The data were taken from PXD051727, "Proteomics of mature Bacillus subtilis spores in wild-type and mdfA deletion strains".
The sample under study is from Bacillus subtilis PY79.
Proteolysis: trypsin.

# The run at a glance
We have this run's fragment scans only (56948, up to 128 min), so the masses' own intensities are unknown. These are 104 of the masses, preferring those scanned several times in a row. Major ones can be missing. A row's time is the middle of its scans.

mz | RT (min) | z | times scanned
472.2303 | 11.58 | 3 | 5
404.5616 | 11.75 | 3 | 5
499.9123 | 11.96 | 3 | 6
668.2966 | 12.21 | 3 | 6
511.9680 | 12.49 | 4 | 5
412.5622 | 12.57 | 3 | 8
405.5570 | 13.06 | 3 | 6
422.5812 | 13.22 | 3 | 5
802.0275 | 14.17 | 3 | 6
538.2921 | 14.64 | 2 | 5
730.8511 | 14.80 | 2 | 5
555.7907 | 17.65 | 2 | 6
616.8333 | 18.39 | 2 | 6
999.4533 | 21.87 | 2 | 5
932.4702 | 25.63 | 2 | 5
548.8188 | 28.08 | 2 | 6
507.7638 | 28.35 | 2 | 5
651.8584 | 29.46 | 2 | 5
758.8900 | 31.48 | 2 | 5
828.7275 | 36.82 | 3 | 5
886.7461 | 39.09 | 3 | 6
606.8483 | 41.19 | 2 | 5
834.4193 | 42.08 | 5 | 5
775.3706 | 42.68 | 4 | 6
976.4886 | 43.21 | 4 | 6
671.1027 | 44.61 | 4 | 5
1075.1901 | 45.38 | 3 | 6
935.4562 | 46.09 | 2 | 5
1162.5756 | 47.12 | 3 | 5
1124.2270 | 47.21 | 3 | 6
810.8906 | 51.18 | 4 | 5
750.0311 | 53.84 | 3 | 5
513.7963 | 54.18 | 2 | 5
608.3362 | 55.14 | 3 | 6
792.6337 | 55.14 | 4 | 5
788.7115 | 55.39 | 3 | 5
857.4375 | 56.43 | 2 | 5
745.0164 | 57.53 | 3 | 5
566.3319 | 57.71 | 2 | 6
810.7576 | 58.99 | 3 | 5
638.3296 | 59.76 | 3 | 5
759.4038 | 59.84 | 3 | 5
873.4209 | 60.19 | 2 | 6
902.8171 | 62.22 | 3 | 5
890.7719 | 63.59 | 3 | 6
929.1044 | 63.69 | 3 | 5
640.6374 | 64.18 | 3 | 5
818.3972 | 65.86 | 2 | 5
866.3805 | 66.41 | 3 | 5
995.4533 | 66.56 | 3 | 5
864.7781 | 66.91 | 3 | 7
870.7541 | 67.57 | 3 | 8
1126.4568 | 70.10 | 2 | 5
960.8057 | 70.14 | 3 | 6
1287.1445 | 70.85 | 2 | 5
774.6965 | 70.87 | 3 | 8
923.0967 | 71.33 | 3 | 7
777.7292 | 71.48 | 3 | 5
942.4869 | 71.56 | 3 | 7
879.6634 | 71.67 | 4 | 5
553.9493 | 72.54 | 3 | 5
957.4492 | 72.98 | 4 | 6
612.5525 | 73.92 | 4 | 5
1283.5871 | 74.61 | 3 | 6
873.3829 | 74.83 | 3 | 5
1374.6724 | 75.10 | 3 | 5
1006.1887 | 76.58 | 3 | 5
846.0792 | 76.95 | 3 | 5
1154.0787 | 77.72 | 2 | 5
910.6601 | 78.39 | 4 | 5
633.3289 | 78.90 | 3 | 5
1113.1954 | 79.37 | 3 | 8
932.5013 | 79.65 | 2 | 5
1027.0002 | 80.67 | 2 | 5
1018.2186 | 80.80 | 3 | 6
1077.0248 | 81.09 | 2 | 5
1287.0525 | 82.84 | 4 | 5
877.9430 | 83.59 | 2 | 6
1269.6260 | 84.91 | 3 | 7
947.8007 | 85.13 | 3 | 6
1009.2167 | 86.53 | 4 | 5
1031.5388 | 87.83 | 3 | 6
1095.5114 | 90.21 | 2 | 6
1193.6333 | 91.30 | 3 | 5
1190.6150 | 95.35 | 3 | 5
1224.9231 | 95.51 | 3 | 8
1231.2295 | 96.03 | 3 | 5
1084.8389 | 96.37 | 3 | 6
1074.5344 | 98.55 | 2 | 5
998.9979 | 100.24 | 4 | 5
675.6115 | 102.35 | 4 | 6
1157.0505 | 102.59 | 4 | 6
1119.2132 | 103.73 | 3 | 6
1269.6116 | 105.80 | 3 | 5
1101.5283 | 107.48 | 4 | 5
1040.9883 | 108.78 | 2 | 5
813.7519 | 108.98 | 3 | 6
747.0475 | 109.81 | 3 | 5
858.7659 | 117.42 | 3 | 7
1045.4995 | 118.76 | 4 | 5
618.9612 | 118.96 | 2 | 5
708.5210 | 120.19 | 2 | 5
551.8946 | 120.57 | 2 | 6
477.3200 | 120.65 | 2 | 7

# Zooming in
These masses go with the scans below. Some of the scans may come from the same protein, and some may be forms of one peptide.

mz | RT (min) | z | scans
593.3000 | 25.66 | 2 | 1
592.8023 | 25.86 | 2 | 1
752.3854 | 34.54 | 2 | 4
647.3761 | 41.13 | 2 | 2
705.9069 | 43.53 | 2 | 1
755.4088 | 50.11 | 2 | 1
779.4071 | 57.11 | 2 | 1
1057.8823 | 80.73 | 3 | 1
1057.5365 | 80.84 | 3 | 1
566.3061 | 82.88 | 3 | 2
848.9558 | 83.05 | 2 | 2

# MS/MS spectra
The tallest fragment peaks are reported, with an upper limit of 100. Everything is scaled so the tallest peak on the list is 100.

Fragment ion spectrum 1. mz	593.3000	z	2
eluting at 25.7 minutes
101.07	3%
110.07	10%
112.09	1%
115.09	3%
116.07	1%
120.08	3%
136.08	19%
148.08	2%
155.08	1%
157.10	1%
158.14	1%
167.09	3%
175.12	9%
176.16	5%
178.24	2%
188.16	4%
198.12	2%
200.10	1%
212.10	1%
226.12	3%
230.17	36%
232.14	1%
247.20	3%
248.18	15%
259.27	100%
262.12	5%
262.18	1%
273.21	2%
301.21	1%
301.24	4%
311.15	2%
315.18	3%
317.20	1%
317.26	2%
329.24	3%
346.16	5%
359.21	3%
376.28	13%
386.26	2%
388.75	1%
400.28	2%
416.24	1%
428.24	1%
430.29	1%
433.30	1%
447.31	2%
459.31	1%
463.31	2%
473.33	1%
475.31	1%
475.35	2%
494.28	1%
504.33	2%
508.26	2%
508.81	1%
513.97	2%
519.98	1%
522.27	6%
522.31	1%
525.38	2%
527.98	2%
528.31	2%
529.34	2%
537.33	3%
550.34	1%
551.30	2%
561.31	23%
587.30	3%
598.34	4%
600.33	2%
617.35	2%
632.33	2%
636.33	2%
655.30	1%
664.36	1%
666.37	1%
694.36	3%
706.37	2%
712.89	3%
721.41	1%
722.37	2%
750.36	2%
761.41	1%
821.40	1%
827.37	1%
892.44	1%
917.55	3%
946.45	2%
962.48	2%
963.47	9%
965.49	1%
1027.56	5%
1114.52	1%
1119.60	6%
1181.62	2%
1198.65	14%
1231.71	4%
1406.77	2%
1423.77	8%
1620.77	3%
What each peak is:
112.09: immonium R-NH3
136.08: immonium Y
175.12: y_1
230.17: cleaved tag
273.21: a_1
301.21: b_1
416.24: b_2
587.30: b_4
722.37: a_5
750.36: b_5
Likeliest peptide: [+229.1629]-ADGNYM[+15.9949]IR picked at isotope +1
ID confidence: 0.40

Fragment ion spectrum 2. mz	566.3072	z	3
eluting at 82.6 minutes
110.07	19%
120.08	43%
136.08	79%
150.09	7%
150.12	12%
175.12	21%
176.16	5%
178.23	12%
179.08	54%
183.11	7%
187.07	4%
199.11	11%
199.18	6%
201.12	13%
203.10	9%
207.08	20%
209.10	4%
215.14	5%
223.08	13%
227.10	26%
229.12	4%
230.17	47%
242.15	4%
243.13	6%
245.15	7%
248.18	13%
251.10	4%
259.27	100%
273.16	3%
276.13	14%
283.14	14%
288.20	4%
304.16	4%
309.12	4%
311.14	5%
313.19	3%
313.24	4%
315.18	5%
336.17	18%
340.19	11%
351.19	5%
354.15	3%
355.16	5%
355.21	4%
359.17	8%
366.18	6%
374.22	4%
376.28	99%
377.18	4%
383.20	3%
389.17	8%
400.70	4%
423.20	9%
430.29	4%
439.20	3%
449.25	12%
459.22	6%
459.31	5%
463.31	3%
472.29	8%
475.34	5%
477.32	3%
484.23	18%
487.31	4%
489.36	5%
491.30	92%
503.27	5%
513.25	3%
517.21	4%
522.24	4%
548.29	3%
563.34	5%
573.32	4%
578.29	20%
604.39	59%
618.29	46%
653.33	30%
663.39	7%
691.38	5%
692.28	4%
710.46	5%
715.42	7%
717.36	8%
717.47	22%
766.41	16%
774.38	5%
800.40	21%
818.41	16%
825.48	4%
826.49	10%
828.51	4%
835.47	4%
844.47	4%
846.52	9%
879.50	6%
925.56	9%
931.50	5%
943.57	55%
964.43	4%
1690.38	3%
What each peak is:
136.08: immonium Y
175.12: y_1
230.17: cleaved tag
374.22: b_2
503.27: b_3
548.29: y_4-H2O
618.29: b_4
653.33: y_5
717.36: b_5
766.41: y_6
800.40: b_6-H2O
818.41: b_6
879.50: y_7
931.50: b_7
Likeliest peptide: [+229.1629]-SGEDVTLLSYLDR
ID confidence: 0.90

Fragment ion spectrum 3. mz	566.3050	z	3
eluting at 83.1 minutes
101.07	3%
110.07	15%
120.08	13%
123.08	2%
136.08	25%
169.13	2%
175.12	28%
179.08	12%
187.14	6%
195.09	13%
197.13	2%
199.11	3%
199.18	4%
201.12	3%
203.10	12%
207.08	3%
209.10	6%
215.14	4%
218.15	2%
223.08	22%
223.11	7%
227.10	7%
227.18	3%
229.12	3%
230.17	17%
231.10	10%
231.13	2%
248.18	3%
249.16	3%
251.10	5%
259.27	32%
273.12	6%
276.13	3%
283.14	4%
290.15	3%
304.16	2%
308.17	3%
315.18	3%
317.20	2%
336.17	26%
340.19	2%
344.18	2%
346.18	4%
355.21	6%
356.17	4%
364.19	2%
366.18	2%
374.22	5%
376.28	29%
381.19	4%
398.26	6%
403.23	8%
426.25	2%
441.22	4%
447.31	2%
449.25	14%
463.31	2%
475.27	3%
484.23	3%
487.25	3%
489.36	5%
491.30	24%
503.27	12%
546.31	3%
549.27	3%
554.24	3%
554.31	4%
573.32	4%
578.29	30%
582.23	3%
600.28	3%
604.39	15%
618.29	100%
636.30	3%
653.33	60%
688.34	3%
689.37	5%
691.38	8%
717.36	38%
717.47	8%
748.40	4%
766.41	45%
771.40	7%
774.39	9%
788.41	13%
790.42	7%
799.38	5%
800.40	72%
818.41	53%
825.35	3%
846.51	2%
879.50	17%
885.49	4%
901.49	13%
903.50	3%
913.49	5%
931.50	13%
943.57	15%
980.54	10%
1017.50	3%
The same precursor as scan 2. Shared peaks include that scan's b_4, b_5, b_6, b_7, y_1, y_5, y_6 and y_7.
What each peak is:
136.08: immonium Y
175.12: y_1
187.14: internal TL-CO
197.13: internal TL-H2O
199.18: internal LL-CO
201.12: internal VT
215.14: internal TL
223.11: internal SY-CO
227.18: internal LL
229.12: internal LD
230.17: cleaved tag
251.10: internal SY
273.12: y_2-NH3
290.15: y_2
317.20: b_1
346.18: internal LSY-H2O
364.19: internal LSY
374.22: b_2
403.23: y_3
475.27: a_3
503.27: b_3
549.27: y_4-NH3
600.28: b_4-H2O
618.29: b_4
636.30: y_5-NH3
653.33: y_5
689.37: a_5
717.36: b_5
748.40: y_6-H2O
766.41: y_6
790.42: a_6
800.40: b_6-H2O
818.41: b_6
879.50: y_7
903.50: a_7
913.49: b_7-H2O
931.50: b_7
980.54: y_8
Likeliest peptide: [+229.1629]-SGEDVTLLSYLDR
ID confidence: 0.99

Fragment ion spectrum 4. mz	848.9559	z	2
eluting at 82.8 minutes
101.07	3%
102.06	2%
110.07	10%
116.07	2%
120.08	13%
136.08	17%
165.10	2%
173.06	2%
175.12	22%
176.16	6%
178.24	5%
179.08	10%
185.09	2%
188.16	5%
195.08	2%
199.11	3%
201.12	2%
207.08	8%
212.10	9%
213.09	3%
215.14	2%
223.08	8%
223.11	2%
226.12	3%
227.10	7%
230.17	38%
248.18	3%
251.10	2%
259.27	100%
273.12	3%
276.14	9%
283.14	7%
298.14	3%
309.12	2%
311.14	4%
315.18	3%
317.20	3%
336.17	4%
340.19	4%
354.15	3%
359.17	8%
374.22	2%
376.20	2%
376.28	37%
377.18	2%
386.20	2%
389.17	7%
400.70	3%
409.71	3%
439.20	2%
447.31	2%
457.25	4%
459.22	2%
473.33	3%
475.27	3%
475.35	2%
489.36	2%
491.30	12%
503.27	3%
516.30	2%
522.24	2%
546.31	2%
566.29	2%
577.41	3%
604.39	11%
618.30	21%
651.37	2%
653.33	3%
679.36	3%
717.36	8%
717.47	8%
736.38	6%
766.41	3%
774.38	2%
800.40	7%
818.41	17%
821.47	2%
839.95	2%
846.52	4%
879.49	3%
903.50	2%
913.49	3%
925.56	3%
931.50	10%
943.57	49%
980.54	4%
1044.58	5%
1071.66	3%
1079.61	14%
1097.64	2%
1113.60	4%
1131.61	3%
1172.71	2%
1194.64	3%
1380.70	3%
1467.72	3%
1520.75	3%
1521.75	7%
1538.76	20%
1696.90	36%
Same neutral mass as scan 2, in a different charge state and at about the same time. Shared peaks include that scan's b_4, b_5, b_6, b_7, y_1, y_5, y_6 and y_7.
What each peak is:
102.06: immonium E
136.08: immonium Y
175.12: y_1
230.17: cleaved tag
273.12: y_2-NH3
317.20: b_1
374.22: b_2
386.20: y_3-NH3
475.27: a_3
503.27: b_3
566.29: y_4
618.30: b_4
653.33: y_5
717.36: b_5
766.41: y_6
800.40: b_6-H2O
818.41: b_6
839.95: p-H2O^2
879.49: y_7
903.50: a_7
913.49: b_7-H2O
931.50: b_7
980.54: y_8
1044.58: b_8
1079.61: y_9
1113.60: b_9-H2O
1131.61: b_9
1194.64: y_10
1380.70: y_12
1696.90: p
Likeliest peptide: [+229.1629]-SGEDVTLLSYLDR
ID confidence: 0.99

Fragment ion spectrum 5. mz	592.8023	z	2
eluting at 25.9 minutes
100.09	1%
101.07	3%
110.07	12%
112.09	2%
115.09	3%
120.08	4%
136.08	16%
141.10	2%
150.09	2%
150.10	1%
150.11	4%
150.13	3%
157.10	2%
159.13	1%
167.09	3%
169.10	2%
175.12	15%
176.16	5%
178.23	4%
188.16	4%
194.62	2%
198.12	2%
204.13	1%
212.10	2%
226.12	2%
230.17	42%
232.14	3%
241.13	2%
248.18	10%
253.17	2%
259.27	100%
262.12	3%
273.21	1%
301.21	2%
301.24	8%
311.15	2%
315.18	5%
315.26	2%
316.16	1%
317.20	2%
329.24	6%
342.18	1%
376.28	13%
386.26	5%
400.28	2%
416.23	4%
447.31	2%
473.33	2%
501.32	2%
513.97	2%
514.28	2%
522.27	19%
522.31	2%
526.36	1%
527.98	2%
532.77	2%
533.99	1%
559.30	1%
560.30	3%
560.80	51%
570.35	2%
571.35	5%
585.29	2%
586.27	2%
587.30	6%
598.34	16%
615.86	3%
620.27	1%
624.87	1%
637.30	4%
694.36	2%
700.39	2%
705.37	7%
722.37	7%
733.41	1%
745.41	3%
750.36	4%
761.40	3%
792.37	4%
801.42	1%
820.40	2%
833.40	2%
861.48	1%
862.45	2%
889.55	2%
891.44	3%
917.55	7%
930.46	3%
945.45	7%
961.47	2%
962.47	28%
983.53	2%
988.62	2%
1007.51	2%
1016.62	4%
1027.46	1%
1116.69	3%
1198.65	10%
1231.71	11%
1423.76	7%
What each peak is:
112.09: immonium R-NH3
136.08: immonium Y
175.12: y_1
230.17: cleaved tag
273.21: a_1
301.21: b_1
416.23: b_2
559.30: a_4
560.80: p-CH4SO^2
587.30: b_4
705.37: y_6-CH4SO
722.37: a_5
750.36: b_5
820.40: y_7-CH4SO
833.40: b_6-CH4SO
Likeliest peptide: [+229.1629]-ADGNYM[+15.9949]IR
ID confidence: 0.90

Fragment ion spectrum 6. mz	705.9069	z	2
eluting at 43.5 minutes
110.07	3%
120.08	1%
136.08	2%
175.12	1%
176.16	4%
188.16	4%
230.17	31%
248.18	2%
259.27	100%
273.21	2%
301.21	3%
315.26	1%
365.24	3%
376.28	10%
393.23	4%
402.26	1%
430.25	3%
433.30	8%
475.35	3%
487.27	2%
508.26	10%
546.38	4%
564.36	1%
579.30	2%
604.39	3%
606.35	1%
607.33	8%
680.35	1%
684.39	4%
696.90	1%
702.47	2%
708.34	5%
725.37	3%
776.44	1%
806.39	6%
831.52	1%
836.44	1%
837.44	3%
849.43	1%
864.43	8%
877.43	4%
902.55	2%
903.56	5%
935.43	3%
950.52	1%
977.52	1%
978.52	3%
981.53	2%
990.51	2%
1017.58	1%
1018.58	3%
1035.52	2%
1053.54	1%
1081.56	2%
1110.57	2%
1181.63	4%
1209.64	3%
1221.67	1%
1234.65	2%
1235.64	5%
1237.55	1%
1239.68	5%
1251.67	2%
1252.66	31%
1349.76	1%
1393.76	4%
What each peak is:
136.08: immonium Y
230.17: cleaved tag
365.24: a_1
376.28: y_1
393.23: b_1
508.26: b_2
546.38: y_3
696.90: p-NH3^2
836.44: a_6
837.44: a_6 13C
864.43: b_6
902.55: y_7
903.56: y_7 13C
1017.58: y_8
1018.58: y_8 13C
Likeliest peptide: [+229.1629]-YDGEGIVAK[+229.1629] picked at isotope +1
ID confidence: 0.40

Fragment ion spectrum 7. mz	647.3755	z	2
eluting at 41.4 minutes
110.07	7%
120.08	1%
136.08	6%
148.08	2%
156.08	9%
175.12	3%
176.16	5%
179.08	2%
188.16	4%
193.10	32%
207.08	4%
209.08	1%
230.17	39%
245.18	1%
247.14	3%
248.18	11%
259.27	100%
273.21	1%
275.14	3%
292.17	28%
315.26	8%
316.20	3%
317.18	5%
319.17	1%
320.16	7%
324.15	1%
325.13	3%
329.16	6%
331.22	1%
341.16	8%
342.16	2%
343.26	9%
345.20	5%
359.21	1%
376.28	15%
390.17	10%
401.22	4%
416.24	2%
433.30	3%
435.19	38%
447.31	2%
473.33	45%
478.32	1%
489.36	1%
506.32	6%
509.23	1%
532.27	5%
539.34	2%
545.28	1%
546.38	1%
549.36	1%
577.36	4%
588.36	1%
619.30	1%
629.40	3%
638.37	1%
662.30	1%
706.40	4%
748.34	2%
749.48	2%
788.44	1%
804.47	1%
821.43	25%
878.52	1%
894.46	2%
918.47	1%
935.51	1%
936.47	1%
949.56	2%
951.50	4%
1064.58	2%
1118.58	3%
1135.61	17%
What each peak is:
136.08: immonium Y
230.17: cleaved tag
315.26: a_1
343.26: b_1
376.28: y_1
473.33: y_2
478.32: a_2
506.32: b_2
549.36: a_3
577.36: b_3
588.36: y_3
638.37: p-H2O^2
706.40: b_4
788.44: y_5
821.43: b_5
918.47: b_6
951.50: y_6
Likeliest peptide: [+229.1629]-IYAEDPK[+229.1629]
ID confidence: 0.99
Apparently also in the isolation window: [+229.1629]-EMEEIGK[+229.1629] (2+), giving y_2 433.30, y_3 546.38, b_3 619.30, b_4 748.34, y_5 804.47, y_6 935.51

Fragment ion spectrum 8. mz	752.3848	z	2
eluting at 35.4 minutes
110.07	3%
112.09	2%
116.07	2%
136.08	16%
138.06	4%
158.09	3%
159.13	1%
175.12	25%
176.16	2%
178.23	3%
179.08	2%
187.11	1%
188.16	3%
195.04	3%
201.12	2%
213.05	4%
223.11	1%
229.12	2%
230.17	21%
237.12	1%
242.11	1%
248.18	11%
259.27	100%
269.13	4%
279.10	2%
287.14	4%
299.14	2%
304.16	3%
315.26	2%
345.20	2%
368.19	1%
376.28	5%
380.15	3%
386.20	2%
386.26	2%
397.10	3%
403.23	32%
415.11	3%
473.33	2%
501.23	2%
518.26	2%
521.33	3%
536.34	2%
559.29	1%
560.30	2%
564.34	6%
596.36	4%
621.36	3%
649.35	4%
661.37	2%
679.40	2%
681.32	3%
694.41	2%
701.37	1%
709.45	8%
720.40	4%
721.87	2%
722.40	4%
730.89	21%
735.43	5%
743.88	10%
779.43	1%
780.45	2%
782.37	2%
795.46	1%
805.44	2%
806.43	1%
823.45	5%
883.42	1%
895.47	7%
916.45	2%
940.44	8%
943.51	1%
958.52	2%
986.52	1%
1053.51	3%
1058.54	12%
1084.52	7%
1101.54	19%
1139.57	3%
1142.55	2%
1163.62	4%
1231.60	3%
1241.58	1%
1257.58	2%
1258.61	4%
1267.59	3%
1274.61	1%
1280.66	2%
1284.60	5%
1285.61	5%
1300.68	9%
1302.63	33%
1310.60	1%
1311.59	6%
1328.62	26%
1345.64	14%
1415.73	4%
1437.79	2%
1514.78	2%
What each peak is: nothing assigned
Likeliest peptide: no confident match

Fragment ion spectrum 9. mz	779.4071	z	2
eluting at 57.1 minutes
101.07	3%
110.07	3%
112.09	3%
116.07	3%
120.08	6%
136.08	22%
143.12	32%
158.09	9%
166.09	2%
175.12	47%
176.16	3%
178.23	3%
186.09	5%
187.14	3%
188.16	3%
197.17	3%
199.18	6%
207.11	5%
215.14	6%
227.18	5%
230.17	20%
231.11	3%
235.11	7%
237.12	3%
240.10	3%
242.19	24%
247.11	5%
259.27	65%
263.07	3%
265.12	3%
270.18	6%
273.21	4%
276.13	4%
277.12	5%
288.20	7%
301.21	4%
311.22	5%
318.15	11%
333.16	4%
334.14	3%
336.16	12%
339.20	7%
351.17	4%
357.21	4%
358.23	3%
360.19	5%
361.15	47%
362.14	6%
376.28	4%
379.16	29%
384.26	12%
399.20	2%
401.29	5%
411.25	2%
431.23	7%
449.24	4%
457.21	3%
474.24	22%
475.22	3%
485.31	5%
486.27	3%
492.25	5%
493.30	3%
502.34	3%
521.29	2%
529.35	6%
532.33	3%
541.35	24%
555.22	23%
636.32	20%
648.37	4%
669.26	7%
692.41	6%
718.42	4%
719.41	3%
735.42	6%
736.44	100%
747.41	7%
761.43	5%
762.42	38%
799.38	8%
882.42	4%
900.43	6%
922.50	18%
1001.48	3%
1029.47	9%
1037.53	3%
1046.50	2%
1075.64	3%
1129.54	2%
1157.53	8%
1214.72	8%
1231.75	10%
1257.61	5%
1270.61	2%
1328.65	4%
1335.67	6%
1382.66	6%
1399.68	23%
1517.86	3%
What each peak is:
101.07: immonium Q
112.09: immonium R-NH3
136.08: immonium Y
158.09: y_1-NH3
175.12: y_1
230.17: cleaved tag
273.21: a_1
288.20: y_2
301.21: b_1
358.23: b_2
384.26: y_3-NH3
401.29: y_3
493.30: a_3
521.29: b_3
529.35: y_4
636.32: b_4
799.38: b_5
882.42: b_6-H2O
900.43: b_6
922.50: y_7
1001.48: a_7
1029.47: b_7
1037.53: y_8
1129.54: a_8
1157.53: b_8
1257.61: y_10
1270.61: b_9
Likeliest peptide: [+229.1629]-AGYDYTEQLIR
ID confidence: 0.99

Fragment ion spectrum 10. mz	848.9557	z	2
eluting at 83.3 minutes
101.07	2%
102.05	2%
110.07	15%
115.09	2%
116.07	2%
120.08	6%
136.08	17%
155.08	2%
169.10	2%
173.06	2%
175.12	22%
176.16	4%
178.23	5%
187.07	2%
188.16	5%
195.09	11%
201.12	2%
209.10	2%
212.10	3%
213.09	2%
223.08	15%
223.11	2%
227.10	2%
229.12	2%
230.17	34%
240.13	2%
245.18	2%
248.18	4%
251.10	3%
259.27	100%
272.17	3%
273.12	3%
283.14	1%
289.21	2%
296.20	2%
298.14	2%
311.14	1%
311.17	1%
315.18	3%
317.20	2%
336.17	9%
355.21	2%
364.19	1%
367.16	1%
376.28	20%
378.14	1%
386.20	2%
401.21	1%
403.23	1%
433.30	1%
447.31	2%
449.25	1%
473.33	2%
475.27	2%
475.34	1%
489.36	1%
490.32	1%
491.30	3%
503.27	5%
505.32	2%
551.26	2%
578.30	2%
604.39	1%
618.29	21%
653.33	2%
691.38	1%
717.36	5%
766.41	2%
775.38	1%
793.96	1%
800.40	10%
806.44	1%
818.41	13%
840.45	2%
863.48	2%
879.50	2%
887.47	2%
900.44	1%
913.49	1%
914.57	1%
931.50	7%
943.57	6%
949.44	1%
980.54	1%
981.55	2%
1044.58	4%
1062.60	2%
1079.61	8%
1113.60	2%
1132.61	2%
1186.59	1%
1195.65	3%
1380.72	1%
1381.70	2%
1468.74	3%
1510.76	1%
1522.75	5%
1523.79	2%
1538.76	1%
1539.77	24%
The same precursor as scan 4. The peaks in common include that scan's b_7, b_8, y_1, y_5, y_6, y_7, y_8 and y_9.
What each peak is:
102.05: immonium E
136.08: immonium Y
175.12: y_1
230.17: cleaved tag
273.12: y_2-NH3
289.21: a_1
317.20: b_1
364.19: internal LSY
386.20: y_3-NH3
403.23: y_3
475.27: a_3
503.27: b_3
618.29: b_4
653.33: y_5
717.36: b_5
766.41: y_6
800.40: b_6-H2O
818.41: b_6
879.50: y_7
913.49: b_7-H2O
931.50: b_7
980.54: y_8
1044.58: b_8
1079.61: y_9
1113.60: b_9-H2O
Likeliest peptide: [+229.1629]-SGEDVTLLSYLDR
ID confidence: 0.99

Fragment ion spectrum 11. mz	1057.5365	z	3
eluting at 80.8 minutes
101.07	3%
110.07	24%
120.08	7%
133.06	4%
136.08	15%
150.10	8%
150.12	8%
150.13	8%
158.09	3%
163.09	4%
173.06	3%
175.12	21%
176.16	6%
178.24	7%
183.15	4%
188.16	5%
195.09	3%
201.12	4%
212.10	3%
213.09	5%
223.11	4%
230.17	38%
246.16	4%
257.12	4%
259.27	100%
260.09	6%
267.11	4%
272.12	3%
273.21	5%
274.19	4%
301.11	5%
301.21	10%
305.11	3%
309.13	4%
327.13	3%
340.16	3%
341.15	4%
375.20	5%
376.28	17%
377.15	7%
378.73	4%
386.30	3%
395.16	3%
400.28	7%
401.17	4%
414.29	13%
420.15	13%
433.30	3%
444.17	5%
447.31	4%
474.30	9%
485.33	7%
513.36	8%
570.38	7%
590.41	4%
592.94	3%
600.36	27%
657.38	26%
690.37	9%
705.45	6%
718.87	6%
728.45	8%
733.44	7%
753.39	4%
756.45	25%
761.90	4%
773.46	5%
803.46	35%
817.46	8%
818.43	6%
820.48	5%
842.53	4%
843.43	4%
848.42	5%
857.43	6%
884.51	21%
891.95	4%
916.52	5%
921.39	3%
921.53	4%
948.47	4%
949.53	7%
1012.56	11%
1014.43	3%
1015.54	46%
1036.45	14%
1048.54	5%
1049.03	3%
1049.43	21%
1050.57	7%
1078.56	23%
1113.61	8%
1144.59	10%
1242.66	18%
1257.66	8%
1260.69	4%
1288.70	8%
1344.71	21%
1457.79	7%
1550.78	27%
What each peak is:
101.07: immonium Q
110.07: immonium H
136.08: immonium Y
158.09: y_1-NH3
173.06: internal DG
175.12: y_1
195.09: internal HG
201.12: internal LS
213.09: internal PD
230.17: cleaved tag
257.12: internal QQ
267.11: internal EH
272.12: internal DGV
273.21: a_1
274.19: y_2
301.21: b_1
309.13: internal HGN
386.30: a_2
414.29: b_2
474.30: y_4
485.33: b_3
600.36: b_4
657.38: b_5
718.87: b_12^2
728.45: a_6
756.45: b_6
803.46: y_7
848.42: b_14-H2O^2
857.43: b_14^2
884.51: b_7
948.47: b_16-H2O^2
1012.56: b_8
1015.54: y_9
1113.61: b_9
1144.59: y_10
1242.66: b_10
1257.66: y_11
1344.71: y_12
1457.79: y_13
1550.78: b_13
Likeliest peptide: [+229.1629]-AIADGVQQTEHGNYLSLEPDISESIVR
ID confidence: 0.90

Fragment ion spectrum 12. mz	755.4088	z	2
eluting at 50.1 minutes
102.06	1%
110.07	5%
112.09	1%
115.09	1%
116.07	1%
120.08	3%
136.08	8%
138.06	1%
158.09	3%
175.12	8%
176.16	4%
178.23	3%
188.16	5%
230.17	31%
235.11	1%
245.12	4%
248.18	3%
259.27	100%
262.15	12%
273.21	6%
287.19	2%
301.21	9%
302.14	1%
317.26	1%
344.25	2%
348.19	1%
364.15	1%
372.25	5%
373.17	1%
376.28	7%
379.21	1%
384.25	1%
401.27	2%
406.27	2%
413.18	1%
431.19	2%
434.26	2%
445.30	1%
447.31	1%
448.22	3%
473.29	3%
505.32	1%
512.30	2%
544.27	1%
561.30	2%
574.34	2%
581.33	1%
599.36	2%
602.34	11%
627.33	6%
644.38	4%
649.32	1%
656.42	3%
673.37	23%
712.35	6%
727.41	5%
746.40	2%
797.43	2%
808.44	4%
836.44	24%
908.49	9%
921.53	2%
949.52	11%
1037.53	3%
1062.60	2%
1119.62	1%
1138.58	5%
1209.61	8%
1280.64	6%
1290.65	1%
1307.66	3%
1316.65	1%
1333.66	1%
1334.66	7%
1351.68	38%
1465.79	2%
What each peak is:
102.06: immonium E
112.09: immonium R-NH3
136.08: immonium Y
158.09: y_1-NH3
175.12: y_1
230.17: cleaved tag
245.12: y_2-NH3
262.15: y_2
273.21: a_1
301.21: b_1
302.14: internal ATE
344.25: a_2
348.19: internal AYL
364.15: internal EAY
372.25: b_2
373.17: internal ATEA
431.19: y_4-NH3
445.30: a_3
448.22: y_4
473.29: b_3
544.27: y_5-NH3
561.30: y_5
574.34: a_4
602.34: b_4
673.37: b_5
746.40: p-H2O^2
808.44: a_6
836.44: b_6
908.49: y_8
921.53: a_7
949.52: b_7
1037.53: y_9
1062.60: b_8
1119.62: b_9
1138.58: y_10
1209.61: y_11
Likeliest peptide: [+229.1629]-AATEAYLIGESR
ID confidence: 0.99

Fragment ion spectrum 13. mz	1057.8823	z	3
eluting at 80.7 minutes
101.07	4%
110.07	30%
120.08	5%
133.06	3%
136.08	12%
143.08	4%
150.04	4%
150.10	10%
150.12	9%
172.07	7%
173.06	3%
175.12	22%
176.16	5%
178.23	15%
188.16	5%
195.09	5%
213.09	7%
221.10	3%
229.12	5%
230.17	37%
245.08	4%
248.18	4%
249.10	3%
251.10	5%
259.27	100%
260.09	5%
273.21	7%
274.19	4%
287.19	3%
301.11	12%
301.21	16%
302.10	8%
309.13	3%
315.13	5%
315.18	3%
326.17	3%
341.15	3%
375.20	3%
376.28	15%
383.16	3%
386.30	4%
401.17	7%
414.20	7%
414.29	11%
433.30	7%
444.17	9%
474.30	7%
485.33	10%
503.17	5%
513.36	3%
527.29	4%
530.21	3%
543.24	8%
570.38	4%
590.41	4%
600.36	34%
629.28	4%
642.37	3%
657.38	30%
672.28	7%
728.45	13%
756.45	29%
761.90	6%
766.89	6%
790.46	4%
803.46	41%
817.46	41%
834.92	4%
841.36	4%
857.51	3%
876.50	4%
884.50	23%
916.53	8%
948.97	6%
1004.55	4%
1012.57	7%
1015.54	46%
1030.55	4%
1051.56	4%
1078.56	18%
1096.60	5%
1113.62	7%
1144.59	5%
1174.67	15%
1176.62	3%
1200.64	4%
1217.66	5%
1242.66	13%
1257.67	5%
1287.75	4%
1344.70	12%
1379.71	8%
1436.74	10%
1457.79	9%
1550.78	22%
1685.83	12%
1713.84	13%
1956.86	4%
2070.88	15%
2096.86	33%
What each peak is:
101.07: immonium Q
110.07: immonium H
136.08: immonium Y
172.07: internal GN
173.06: internal DG
175.12: y_1
195.09: internal HG
213.09: internal PD
229.12: internal DI
230.17: cleaved tag
273.21: a_1
274.19: y_2
301.21: b_1
309.13: internal HGN
326.17: internal PDI
386.30: a_2
414.29: b_2
474.30: y_4
485.33: b_3
600.36: b_4
629.28: internal PDISES
657.38: b_5
728.45: a_6
756.45: b_6
766.89: b_13-H2O^2
803.46: y_7
884.50: b_7
948.97: b_16-NH3^2
1012.57: b_8
1015.54: y_9
1113.62: b_9
1144.59: y_10
1242.66: b_10
1257.67: y_11
1344.70: y_12
1379.71: b_11
1436.74: b_12
1457.79: y_13
1550.78: b_13
1713.84: b_14
Likeliest peptide: [+229.1629]-AIADGVQQTEHGNYLSLEPDISESIVR picked at isotope +1
ID confidence: 0.99

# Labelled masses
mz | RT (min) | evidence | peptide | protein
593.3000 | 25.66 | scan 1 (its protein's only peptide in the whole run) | [+229.1629]-ADGNYM[+15.9949]IR picked at isotope +1 (only a guess) | bpr, if the peptide is right (rests on one peptide)
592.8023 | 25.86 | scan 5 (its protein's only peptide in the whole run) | [+229.1629]-ADGNYM[+15.9949]IR | bpr (rests on one peptide)
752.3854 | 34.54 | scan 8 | unknown | -
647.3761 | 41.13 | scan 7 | [+229.1629]-IYAEDPK[+229.1629] | accC2
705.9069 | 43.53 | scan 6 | [+229.1629]-YDGEGIVAK[+229.1629] picked at isotope +1 (only a guess) | ligd, if the peptide is right
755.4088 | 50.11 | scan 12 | [+229.1629]-AATEAYLIGESR | accC2
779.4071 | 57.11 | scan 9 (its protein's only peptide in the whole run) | [+229.1629]-AGYDYTEQLIR | fra (rests on one peptide)
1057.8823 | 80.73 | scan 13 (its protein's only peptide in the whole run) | [+229.1629]-AIADGVQQTEHGNYLSLEPDISESIVR picked at isotope +1 | flhA (rests on one peptide)
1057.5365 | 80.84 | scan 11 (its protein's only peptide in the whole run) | [+229.1629]-AIADGVQQTEHGNYLSLEPDISESIVR | flhA (rests on one peptide)
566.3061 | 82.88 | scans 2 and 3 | [+229.1629]-SGEDVTLLSYLDR | ligd
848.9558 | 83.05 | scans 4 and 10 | [+229.1629]-SGEDVTLLSYLDR | ligd

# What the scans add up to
- Scans 7 and 12: 2 peptides of Biotin carboxylase 2 (accC2, O34544). These scans cover residues 44-55 and 339-345 of its 444 residues.